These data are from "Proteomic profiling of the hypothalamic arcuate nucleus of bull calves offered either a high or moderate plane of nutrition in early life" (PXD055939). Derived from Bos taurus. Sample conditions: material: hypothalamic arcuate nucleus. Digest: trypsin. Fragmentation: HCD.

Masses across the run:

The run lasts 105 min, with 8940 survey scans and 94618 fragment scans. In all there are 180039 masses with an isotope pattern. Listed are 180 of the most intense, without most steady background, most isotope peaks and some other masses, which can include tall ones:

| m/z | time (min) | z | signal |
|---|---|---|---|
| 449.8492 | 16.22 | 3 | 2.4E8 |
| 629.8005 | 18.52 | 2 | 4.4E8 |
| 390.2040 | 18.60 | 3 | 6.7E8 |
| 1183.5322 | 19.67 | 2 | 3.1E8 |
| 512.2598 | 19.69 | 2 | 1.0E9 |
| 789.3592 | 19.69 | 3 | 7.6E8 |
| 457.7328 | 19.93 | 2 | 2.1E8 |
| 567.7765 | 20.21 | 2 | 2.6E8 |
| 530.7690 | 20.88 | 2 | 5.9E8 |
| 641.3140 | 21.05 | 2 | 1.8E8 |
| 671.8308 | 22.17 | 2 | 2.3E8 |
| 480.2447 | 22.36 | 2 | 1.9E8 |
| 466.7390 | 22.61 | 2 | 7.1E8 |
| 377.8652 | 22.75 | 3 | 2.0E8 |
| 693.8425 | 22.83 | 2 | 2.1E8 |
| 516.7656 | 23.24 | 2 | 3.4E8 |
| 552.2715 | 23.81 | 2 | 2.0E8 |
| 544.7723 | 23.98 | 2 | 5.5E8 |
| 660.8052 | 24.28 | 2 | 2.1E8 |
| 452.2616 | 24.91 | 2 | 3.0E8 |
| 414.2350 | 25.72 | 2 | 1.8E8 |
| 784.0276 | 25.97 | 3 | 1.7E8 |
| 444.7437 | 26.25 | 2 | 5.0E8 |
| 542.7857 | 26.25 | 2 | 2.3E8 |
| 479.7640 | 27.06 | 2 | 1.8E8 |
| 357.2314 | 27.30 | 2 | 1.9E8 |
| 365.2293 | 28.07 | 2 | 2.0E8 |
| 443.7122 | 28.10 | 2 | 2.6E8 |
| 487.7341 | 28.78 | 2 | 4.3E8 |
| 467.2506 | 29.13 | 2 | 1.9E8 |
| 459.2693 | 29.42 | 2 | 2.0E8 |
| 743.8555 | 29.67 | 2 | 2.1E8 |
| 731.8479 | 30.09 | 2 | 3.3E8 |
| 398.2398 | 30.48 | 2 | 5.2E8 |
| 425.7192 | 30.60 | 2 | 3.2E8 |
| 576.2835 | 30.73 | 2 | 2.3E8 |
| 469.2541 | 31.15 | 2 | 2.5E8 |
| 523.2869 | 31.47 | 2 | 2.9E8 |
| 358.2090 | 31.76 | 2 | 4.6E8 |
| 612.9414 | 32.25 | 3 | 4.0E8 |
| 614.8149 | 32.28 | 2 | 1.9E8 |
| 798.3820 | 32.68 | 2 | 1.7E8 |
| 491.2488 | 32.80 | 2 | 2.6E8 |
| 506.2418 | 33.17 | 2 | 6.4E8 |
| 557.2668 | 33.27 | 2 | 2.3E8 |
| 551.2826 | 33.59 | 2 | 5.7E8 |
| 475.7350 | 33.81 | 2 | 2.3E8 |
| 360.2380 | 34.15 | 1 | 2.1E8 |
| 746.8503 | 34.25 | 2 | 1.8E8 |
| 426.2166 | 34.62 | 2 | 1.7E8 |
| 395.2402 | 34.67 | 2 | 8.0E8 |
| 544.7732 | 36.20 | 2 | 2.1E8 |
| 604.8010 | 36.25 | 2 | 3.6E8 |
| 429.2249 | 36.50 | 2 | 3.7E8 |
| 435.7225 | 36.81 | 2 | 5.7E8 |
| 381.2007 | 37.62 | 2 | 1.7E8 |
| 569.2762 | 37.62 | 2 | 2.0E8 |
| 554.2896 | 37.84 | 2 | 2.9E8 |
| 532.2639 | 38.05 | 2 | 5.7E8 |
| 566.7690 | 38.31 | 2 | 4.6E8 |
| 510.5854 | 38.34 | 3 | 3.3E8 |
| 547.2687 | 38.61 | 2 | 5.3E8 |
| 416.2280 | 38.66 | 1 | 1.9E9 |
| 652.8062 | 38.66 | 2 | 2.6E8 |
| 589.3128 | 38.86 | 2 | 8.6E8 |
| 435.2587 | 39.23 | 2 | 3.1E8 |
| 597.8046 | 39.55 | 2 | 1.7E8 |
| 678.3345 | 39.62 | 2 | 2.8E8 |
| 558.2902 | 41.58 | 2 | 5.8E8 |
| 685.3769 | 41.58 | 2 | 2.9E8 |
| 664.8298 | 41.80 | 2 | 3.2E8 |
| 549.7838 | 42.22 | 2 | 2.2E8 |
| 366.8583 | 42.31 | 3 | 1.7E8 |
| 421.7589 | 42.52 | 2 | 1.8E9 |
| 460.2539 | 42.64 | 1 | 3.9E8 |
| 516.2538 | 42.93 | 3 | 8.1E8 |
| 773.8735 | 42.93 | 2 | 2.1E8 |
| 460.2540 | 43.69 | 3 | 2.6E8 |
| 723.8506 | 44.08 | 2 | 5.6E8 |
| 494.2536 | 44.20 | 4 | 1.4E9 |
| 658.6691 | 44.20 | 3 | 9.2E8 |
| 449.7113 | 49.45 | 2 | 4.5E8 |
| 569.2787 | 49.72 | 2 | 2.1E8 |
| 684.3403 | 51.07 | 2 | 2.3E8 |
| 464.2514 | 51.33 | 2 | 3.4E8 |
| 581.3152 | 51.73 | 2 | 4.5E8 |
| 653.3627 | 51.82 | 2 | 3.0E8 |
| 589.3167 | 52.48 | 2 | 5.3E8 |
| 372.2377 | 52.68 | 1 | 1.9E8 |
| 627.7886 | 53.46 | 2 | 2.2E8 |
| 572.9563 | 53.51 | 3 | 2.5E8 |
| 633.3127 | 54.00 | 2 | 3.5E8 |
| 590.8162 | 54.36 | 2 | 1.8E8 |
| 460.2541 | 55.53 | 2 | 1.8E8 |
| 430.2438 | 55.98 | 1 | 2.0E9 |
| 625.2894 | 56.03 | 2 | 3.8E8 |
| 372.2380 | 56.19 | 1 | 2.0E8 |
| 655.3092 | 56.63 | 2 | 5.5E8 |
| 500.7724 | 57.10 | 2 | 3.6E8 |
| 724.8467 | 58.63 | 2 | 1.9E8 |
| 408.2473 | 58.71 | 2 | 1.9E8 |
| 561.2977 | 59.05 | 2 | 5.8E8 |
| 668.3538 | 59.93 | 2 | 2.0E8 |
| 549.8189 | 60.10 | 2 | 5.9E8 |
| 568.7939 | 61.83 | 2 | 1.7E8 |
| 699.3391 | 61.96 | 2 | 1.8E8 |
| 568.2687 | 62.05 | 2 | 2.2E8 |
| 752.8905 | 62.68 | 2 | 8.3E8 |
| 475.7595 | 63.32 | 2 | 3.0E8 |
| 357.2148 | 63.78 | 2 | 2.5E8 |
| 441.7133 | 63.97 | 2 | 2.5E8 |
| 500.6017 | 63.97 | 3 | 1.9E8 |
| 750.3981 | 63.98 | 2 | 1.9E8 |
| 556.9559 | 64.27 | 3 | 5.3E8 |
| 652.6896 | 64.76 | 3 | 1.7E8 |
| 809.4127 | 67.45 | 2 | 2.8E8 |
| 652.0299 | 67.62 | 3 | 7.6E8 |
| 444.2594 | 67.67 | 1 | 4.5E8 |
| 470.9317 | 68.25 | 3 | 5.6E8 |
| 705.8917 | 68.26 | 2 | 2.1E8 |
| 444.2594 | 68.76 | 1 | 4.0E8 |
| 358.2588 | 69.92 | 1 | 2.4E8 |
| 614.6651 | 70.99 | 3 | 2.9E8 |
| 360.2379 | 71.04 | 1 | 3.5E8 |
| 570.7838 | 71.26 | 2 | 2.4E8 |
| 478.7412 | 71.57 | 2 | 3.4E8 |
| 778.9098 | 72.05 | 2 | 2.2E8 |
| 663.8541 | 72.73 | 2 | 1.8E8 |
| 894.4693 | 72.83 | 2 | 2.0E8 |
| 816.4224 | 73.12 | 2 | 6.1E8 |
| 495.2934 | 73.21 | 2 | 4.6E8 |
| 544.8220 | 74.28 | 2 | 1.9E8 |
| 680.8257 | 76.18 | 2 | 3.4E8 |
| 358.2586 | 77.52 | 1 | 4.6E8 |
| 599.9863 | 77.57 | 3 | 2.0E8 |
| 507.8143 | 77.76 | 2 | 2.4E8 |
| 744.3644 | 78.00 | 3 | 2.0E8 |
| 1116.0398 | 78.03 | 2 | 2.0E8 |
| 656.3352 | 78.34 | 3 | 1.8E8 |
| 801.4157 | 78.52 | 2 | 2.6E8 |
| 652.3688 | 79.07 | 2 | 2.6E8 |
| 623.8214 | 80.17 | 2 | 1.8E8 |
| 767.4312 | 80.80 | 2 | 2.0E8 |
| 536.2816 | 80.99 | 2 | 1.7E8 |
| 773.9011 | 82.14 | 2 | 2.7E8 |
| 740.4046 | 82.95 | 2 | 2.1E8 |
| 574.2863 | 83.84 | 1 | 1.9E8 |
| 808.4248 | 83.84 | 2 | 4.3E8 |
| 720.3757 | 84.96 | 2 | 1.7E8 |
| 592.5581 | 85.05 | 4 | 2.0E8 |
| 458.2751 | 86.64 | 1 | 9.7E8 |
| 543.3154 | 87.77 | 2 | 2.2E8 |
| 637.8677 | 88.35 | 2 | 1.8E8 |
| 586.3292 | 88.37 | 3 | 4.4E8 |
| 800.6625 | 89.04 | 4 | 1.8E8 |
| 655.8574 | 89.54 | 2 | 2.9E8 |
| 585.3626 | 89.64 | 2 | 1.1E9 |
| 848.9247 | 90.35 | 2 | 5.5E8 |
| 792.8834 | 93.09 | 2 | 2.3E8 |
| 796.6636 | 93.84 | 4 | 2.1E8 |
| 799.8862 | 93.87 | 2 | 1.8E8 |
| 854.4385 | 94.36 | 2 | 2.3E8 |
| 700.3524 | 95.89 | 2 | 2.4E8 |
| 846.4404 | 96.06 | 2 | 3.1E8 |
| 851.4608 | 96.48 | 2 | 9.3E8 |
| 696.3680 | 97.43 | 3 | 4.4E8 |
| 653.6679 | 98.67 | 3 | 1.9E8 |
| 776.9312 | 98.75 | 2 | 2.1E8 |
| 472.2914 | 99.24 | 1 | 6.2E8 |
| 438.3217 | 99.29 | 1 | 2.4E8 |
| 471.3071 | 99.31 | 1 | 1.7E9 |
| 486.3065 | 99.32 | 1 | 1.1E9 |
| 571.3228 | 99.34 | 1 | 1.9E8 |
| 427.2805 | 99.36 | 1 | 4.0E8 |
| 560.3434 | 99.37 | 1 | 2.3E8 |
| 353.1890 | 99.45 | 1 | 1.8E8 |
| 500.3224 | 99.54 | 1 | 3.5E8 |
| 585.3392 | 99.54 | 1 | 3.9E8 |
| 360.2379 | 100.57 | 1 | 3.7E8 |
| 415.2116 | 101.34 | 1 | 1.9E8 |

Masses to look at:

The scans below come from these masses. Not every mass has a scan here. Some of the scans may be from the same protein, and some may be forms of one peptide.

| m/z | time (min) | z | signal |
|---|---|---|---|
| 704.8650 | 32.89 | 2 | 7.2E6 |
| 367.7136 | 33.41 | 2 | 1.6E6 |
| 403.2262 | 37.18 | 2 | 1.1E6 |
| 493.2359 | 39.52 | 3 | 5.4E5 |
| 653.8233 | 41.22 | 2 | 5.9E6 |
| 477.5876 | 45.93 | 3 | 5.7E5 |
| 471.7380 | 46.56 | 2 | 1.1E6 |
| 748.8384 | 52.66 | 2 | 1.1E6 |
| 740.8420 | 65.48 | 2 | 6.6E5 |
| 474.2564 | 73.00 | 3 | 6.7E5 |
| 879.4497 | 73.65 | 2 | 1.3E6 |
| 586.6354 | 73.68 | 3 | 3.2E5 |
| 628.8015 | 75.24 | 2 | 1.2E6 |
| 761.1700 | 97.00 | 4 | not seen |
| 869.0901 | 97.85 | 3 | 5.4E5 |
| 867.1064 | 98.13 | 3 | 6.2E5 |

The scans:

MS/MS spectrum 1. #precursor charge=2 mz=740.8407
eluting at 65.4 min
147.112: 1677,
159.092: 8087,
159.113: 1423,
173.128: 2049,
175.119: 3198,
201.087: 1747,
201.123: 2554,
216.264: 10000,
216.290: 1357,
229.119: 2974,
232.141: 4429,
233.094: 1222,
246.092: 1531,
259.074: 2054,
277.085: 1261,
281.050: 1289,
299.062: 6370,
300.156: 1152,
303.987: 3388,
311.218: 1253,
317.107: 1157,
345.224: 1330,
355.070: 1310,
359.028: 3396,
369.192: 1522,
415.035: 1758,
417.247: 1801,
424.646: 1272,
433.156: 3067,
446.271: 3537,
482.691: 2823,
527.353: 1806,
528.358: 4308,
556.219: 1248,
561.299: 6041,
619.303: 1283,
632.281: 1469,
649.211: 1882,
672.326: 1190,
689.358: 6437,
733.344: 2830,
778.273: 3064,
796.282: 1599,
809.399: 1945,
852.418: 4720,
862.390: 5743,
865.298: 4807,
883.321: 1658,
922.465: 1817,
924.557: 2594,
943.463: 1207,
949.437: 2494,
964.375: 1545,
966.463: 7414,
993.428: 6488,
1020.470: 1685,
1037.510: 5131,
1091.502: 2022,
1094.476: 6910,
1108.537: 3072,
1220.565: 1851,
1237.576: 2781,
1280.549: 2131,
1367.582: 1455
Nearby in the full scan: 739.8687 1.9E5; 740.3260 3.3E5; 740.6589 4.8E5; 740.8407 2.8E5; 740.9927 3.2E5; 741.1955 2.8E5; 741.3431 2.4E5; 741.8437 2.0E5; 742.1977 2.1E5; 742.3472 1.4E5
Peptide: ISWTMENSDLER [high, 99%]
Annotated peaks:
175.119,y1
417.247,y3
733.344,y6
993.428,y8
1094.476,y9
1280.549,y10
1367.582,y11
201.123,b2
862.390,b7
369.192,b3-H2O
173.128,a2
317.107,int NSD
159.092,imm. W
Apparently also in the isolation window: EM[Oxidation]EENFSVEAANYQDTIGR/3 at m/z 740.32, with y2 232.141, b2 277.085, y3 345.224, y4 446.271, y5 561.299, b5 649.211, y6 689.358, b6 796.282, y7 852.418, y8 966.463, y10 1108.537, y11 1237.576

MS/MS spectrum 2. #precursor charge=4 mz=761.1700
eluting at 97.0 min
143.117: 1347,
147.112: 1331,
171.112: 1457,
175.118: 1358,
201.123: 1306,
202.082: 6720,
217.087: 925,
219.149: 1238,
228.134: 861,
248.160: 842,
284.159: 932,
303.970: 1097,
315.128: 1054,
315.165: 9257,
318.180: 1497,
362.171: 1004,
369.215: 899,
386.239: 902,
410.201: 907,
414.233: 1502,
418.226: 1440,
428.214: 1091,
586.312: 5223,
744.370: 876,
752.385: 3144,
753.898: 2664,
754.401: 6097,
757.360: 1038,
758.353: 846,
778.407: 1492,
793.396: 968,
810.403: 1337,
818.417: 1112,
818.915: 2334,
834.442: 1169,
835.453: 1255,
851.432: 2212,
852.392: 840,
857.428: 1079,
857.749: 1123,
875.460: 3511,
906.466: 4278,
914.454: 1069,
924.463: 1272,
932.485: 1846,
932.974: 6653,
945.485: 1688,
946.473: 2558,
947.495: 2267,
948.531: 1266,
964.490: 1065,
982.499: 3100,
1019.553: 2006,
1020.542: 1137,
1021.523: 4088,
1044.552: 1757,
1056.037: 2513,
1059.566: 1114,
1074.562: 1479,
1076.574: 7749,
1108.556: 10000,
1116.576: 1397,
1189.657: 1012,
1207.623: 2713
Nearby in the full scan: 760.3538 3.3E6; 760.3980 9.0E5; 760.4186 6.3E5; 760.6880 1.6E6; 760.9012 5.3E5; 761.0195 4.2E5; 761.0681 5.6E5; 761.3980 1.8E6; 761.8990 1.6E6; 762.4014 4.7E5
Peptide: SLTIQVIPIQAHQVVDGAPPALETSLDTK [fairly high, 90%]
Annotated peaks:
147.112,y1
248.160,y2
793.396,y7
906.466,y8
1074.562,y10
586.312,y11 2+
201.123,b2
1189.657,b23 2+
284.159,b3-H2O
Apparently also in the isolation window: SNLVSGLVM[Oxidation]SIEEK/2 at m/z 761.40, with b2 202.082, b3 315.165, b4 414.233, y9 1021.523, y10 1108.556, y11 1207.623

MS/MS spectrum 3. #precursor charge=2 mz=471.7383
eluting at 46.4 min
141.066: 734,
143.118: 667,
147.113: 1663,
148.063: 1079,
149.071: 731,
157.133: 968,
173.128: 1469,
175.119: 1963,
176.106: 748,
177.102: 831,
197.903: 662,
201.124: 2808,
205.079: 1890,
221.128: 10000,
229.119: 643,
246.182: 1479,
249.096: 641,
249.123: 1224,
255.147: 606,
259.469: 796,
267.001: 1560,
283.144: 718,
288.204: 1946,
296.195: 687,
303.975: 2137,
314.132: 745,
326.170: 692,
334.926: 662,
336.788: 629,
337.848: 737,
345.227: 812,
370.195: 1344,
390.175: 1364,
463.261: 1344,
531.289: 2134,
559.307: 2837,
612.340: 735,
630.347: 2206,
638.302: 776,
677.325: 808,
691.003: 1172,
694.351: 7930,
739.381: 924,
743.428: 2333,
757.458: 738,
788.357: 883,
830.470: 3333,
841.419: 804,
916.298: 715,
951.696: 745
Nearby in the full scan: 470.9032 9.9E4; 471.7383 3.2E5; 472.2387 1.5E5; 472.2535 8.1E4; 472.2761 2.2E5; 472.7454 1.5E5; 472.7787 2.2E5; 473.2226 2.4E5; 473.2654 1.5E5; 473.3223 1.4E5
Peptide: unidentified

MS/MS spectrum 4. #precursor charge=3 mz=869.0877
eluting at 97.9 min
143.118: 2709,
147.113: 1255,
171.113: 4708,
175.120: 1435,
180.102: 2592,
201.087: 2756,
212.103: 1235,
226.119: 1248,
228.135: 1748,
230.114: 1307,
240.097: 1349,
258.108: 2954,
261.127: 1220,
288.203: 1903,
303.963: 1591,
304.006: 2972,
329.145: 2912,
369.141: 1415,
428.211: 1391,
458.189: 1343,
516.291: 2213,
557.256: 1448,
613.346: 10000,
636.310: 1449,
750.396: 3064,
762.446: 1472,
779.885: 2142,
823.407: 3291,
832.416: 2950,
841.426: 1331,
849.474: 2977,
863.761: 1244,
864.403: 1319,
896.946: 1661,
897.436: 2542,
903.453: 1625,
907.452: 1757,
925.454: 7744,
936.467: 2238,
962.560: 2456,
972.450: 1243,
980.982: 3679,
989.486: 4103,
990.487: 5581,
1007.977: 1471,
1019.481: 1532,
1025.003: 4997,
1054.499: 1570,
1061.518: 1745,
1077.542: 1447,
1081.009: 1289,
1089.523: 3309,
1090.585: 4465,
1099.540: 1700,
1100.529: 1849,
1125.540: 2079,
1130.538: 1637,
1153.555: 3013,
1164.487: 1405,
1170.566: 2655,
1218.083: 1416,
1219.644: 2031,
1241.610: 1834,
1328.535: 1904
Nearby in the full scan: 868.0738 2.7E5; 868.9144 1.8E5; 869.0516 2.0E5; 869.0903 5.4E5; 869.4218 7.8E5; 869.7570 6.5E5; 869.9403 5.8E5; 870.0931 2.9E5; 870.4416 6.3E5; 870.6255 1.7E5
Peptide: VAEGAEAQGFSGLFAAYADHPPPFR [high, 99%]
Annotated peaks:
175.120,y1
516.291,y4
613.346,y5
750.396,y6
936.467,y8
1099.540,y9
1170.566,y10
1241.610,y11
779.885,y14 2+
823.407,y15 2+
896.946,y16 2+
925.454,y17 2+
989.486,y18 2+
1025.003,y19 2+
1089.523,y20 2+
1153.555,y22 2+
1218.083,y23 2+
171.113,b2
428.211,b5
557.256,b6
980.982,y18-NH3 2+
1081.009,y20-NH3 2+
143.118,a2
201.087,int AE
240.097,int AEG-H2O
258.108,int AEG
329.145,int EAQ

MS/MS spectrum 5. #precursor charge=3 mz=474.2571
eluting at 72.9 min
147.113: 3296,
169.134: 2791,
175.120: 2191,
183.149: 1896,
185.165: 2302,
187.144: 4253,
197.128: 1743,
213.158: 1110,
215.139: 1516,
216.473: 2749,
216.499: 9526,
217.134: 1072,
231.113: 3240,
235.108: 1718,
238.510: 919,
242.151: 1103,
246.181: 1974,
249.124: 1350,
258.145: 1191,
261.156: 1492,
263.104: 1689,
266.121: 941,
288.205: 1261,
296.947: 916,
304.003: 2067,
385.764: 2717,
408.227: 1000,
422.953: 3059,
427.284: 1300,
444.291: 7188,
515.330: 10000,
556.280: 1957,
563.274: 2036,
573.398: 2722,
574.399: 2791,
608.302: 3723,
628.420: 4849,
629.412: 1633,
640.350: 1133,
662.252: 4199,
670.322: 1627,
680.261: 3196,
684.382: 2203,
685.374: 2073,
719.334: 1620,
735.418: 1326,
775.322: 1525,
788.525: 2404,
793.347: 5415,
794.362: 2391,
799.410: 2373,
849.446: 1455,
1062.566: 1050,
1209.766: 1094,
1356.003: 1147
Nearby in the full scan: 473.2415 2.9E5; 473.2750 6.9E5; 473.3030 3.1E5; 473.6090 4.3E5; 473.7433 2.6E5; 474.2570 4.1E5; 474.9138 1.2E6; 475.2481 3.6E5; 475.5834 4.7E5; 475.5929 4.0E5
Peptide: HQDPDSLIAGVIR [high, 99%]
Annotated peaks:
175.120,y1
288.205,y2
444.291,y4
515.330,y5
628.420,y6
266.121,b2
680.261,b6
793.347,b7
662.252,b6-H2O
775.322,b7-H2O
242.151,int IAG

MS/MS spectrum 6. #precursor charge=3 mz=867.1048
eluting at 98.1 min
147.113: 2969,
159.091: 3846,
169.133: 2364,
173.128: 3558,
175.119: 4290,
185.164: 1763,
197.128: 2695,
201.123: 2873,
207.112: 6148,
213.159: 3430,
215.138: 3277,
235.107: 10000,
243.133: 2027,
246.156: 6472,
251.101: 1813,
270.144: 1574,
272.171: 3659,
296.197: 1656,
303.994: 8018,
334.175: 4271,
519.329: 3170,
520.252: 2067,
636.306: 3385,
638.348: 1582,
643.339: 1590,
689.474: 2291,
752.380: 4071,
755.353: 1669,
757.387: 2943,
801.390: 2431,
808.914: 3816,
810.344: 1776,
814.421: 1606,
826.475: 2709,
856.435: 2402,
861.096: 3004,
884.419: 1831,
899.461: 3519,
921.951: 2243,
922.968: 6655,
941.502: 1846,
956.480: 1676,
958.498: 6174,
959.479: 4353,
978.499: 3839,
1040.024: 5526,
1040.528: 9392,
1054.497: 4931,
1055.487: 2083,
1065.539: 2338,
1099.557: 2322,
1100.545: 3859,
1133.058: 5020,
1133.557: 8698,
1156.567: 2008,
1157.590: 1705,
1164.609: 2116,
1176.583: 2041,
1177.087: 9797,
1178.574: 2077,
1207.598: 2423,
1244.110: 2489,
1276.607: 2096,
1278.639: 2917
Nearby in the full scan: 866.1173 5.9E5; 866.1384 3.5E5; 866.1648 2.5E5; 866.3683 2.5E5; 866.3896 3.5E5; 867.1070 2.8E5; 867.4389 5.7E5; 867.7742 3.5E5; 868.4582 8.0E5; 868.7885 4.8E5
Peptide: ISSLDQLLEGESYVC[Carbamidomethyl]GSIEPFKK [fairly high, 90%]; or SFVWYALDYADESPKPEQLAIR at M+1 [very low, 5%]
Another sequence also explains some of the peaks.
Annotated peaks for the first candidate:
147.113,y1
519.329,y4
1065.539,y9
1164.609,y10
921.951,y16 2+
978.499,y17 2+
1156.567,y20 2+
201.123,b2
270.144,b3-H2O
173.128,a2
861.096,precursor-H2O 3+

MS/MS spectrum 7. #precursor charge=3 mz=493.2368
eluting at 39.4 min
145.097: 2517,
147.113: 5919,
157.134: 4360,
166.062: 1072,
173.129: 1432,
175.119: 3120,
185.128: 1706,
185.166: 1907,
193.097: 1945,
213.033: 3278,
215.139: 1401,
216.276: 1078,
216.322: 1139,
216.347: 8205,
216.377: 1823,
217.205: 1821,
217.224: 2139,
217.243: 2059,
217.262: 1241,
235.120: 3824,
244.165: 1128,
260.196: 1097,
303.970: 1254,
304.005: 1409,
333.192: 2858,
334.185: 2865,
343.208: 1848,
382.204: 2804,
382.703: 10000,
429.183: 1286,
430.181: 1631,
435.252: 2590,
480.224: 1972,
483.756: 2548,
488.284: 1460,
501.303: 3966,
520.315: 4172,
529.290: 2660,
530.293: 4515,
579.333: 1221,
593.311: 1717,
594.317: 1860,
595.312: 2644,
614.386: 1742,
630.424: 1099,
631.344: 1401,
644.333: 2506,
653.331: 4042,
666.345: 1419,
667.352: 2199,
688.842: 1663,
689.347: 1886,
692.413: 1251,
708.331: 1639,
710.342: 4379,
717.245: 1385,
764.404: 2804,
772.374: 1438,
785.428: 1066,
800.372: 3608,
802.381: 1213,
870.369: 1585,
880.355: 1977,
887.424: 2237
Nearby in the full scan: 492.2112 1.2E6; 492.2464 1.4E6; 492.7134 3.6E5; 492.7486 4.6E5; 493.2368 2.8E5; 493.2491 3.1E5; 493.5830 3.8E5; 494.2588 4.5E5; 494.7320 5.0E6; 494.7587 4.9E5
Peptide: THC[Carbamidomethyl]GNM[Oxidation]LQPYLK [fairly high, 90%]
Annotated peaks:
147.113,y1
260.196,y2
520.315,y4
717.245,b6
631.344,y5-NH3

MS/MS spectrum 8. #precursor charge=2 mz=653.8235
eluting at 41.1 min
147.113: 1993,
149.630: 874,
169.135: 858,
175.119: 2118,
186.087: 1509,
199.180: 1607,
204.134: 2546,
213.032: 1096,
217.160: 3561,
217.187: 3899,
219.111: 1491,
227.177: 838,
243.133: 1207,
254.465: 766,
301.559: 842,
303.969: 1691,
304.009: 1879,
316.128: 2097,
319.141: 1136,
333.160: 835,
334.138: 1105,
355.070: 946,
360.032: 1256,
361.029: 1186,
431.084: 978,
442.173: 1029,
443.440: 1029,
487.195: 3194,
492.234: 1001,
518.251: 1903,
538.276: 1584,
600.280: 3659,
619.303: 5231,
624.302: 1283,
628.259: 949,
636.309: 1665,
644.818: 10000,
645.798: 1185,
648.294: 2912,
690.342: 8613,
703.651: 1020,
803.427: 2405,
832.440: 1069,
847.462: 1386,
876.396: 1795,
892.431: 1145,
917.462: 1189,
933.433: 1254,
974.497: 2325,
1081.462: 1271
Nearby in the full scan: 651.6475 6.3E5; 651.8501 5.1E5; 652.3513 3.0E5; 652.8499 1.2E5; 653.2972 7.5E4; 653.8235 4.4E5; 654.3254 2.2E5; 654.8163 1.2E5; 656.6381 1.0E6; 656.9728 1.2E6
Peptide: QGFGNIATNAEGK [high, 99%]
Annotated peaks:
147.113,y1
204.134,y2
518.251,y5
619.303,y6
690.342,y7
803.427,y8
917.462,y9
974.497,y10
186.087,b2
333.160,b3
316.128,b3-NH3
487.195,b5-NH3
600.280,b6-NH3
644.818,precursor-H2O 2+
319.141,int FGN

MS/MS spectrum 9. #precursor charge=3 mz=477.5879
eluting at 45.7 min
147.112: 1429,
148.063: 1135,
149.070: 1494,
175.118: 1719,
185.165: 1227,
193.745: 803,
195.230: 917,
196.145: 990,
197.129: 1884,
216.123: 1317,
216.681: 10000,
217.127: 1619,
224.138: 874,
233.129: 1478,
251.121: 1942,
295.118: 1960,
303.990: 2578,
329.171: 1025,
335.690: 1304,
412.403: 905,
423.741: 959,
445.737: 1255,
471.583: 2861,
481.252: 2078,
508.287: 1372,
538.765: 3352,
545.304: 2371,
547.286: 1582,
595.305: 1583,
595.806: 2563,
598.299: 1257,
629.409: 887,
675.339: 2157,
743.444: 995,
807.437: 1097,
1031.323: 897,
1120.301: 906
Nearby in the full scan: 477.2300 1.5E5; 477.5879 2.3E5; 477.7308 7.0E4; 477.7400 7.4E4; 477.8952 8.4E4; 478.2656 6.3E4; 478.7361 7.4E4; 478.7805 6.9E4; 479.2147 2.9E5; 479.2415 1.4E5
Peptide: QLLDDEERLTAK [fairly high, 90%]
Annotated peaks:
147.112,y1
423.741,y7 2+
481.252,y8 2+
538.765,y9 2+
595.305,y10 2+
224.138,b2-H2O
598.299,b10-H2O 2+
471.583,precursor-H2O 3+

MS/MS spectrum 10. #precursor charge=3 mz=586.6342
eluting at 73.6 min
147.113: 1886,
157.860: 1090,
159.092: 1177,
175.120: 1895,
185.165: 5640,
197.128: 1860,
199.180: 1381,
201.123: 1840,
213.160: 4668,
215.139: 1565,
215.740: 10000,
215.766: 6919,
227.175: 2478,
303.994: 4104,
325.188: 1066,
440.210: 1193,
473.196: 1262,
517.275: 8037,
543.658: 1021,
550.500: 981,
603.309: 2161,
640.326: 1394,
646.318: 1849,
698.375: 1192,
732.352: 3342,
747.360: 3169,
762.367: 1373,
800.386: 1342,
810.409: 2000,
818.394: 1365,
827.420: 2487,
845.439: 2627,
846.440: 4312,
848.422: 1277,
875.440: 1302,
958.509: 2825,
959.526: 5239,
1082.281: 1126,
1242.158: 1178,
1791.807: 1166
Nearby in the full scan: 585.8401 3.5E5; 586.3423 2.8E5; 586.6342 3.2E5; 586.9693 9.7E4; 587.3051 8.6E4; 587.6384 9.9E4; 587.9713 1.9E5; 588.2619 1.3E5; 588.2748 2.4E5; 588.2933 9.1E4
Peptide: QLLDEVEIATEPTGSR [fairly high, 90%]
Annotated peaks:
175.120,y1
517.275,y5
646.318,y6
747.360,y7
698.375,b6
827.420,b7
800.386,y8-H2O

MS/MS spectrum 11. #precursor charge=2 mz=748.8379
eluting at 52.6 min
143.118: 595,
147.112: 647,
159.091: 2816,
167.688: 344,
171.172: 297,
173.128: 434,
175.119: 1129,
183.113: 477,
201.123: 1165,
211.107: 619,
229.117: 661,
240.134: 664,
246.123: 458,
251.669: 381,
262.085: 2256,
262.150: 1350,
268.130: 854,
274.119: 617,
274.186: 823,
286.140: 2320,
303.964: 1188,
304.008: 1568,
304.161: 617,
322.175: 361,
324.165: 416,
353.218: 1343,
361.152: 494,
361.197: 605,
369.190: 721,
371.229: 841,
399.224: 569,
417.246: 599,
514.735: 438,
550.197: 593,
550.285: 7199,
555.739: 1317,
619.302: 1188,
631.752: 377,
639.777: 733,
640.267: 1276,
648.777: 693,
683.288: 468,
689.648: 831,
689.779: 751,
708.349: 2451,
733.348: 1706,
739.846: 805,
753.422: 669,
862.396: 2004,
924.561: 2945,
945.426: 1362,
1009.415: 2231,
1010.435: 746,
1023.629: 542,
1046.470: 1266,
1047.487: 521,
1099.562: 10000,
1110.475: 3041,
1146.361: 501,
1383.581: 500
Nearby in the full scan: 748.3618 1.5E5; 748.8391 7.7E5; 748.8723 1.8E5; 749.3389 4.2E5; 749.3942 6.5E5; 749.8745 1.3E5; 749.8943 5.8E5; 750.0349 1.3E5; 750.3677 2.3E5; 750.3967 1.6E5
Against scan 1, this peptide measures about 15.99 Da heavier. The peaks in common include scan 1's b2, y1, y3 and y6. Moved by the same mass: scan 1's y8 to 1009.415, y9 to 1110.475, y11 to 1383.581.
Peptide: ISWTM[Oxidation]ENSDLER [high, 99%]
Annotated peaks:
175.119,y1
304.161,y2
417.246,y3
619.302,y5
733.348,y6
862.396,y7
1009.415,y8
1110.475,y9
555.739,y9 2+
648.777,y10 2+
1383.581,y11
201.123,b2
945.426,y8-CH4SO
1046.470,y9-CH4SO
639.777,y10-H2O 2+
640.267,y10-NH3 2+
683.288,y11-H2O 2+
183.113,b2-H2O
369.190,b3-H2O
173.128,a2
159.091,imm. W

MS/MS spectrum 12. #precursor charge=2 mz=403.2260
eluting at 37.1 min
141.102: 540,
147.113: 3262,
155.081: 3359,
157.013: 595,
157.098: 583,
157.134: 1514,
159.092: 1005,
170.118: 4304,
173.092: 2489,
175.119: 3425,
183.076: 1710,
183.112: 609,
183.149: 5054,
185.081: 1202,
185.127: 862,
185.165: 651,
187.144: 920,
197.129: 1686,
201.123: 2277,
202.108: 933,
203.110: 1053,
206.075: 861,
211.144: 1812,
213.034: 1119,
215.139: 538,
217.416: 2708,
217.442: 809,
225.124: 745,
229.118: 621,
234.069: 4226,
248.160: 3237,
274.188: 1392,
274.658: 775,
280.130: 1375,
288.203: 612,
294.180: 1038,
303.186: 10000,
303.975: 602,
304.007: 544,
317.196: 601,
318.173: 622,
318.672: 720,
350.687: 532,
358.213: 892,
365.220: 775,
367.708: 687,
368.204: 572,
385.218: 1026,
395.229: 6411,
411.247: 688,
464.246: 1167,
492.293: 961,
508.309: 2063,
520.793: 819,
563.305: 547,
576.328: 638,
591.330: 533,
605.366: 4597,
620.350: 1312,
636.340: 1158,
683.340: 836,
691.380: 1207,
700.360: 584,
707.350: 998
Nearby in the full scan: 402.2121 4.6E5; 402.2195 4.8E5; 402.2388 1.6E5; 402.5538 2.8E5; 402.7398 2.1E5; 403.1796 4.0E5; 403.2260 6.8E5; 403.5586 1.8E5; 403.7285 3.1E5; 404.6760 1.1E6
Peptide: EAPIFTK [high, 99%]
Annotated peaks:
147.113,y1
248.160,y2
395.229,y3
508.309,y4
605.366,y5
303.186,y5 2+
294.180,y5-H2O 2+
183.076,b2-H2O
280.130,b3-H2O
173.092,a2
358.213,int PIF

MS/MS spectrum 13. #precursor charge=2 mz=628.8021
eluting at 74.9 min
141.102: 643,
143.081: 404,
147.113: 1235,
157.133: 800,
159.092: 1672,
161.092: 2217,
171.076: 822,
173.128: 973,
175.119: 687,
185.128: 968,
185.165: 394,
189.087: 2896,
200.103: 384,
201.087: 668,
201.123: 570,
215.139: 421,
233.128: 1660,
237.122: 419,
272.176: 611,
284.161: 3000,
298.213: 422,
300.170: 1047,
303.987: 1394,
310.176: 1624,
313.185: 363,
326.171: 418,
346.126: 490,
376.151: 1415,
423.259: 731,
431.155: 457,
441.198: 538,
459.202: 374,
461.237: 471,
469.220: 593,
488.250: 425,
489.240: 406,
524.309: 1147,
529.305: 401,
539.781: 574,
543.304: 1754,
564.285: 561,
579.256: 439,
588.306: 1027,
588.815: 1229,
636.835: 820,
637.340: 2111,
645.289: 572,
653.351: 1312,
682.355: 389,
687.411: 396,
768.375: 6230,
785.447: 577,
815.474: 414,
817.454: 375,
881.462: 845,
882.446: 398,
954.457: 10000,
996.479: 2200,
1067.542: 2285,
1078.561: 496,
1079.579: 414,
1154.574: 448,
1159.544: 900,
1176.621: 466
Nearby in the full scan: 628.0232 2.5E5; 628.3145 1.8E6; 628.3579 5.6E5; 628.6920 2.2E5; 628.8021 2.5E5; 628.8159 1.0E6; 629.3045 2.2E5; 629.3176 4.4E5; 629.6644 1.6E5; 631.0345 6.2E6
Peptide: PYDIMAEVYR [high, 99%]
Annotated peaks:
175.119,y1
637.340,y5
768.375,y6
881.462,y7
996.479,y8
1159.544,y9
376.151,b3
489.240,b4
233.128,a2
461.237,a4

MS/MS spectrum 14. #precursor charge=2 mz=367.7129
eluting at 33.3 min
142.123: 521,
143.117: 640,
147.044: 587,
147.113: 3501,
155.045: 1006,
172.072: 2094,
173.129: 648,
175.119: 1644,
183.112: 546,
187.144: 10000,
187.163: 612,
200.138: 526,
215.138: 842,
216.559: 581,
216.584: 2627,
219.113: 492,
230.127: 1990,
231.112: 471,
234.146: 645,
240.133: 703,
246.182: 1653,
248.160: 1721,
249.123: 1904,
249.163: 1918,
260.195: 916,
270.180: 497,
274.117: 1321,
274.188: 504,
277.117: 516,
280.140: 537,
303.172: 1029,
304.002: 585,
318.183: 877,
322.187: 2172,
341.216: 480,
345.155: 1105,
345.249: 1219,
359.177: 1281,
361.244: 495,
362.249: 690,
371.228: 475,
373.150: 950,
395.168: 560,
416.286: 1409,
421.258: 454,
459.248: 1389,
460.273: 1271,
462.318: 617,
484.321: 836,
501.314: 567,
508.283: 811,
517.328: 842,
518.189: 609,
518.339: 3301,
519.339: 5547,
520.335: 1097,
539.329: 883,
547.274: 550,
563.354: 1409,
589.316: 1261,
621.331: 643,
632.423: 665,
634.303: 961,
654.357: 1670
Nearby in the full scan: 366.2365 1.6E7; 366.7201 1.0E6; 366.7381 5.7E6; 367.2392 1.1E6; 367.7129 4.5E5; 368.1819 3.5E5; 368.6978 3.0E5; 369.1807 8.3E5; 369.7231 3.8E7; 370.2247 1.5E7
Peptide: GNFAVVK [high, 99%]
Annotated peaks:
147.113,y1
246.182,y2
345.249,y3
416.286,y4
563.354,y5
172.072,b2
155.045,b2-NH3
373.150,b4-NH3

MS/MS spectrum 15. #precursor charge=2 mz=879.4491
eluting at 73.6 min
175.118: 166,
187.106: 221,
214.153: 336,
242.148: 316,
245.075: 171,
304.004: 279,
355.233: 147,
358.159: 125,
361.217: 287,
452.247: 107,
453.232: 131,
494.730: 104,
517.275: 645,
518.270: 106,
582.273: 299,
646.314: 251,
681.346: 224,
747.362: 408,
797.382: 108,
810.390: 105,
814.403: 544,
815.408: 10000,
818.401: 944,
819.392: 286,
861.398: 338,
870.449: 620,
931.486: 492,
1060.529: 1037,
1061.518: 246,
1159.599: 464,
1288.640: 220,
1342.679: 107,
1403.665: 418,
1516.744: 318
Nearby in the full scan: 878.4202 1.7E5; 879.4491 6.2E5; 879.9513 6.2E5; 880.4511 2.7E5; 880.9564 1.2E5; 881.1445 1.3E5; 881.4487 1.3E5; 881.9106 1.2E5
Same neutral mass as scan 10, at another charge and at about the same time. Shared peaks include that scan's y1, y5, y6 and y7.
Peptide: QLLDEVEIATEPTGSR [high, 99%]
Annotated peaks:
175.118,y1
517.275,y5
646.314,y6
747.362,y7
818.401,y8
931.486,y9
1060.529,y10
1159.599,y11
1288.640,y12
1403.665,y13
1516.744,y14
815.408,y15 2+
242.148,b2
355.233,b3
452.247,b4-H2O
453.232,b4-NH3
582.273,b5-NH3
681.346,b6-NH3
810.390,b7-NH3
214.153,a2
870.449,precursor-H2O 2+
245.075,int DE
358.159,int LDE

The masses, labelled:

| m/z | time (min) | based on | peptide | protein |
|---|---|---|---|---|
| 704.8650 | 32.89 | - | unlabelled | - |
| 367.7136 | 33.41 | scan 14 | GNFAVVK | DCLK1 |
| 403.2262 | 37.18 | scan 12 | EAPIFTK | VPS18 |
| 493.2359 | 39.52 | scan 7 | THC[Carbamidomethyl]GNM[Oxidation]LQPYLK | PHYHIP |
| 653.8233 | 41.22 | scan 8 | QGFGNIATNAEGK | FGB |
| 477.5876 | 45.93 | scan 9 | QLLDDEERLTAK | ESYT1 |
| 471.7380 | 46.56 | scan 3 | unlabelled | - |
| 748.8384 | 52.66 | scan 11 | ISWTM[Oxidation]ENSDLER | PHYHIP |
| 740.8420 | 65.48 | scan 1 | ISWTMENSDLER | PHYHIP |
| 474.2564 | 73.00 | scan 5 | HQDPDSLIAGVIR | TBC1D17 |
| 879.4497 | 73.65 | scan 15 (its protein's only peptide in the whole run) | QLLDEVEIATEPTGSR | IGBP1 (rests on one peptide) |
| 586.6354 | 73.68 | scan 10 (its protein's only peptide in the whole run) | QLLDEVEIATEPTGSR | IGBP1 (rests on one peptide) |
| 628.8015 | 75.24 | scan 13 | PYDIMAEVYR | PRKAA2 |
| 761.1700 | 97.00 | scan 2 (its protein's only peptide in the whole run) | SLTIQVIPIQAHQVVDGAPPALETSLDTK | GFAP (rests on one peptide) |
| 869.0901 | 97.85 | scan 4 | VAEGAEAQGFSGLFAAYADHPPPFR | VPS18 |
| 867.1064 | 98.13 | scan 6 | ISSLDQLLEGESYVC[Carbamidomethyl]GSIEPFKK | DCLK1 |

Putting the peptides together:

- Scans 1, 7 and 11: 2 peptides of Phytanoyl-CoA hydroxylase-interacting protein (PHYHIP, Q0VD34). These scans cover residues 22-33 and 154-165 of its 330 residues.
- Scans 4 and 12: 2 peptides of Vacuolar protein sorting-associated protein 18 homolog (VPS18, A6QR33). These scans cover residues 40-46 and 235-259 of its 973 residues.
- Scans 6 and 14: 2 peptides of non-specific serine/threonine protein kinase (DCLK1, A0ABI0NV47). These scans cover residues 117-139 and 400-406 of its 741 residues.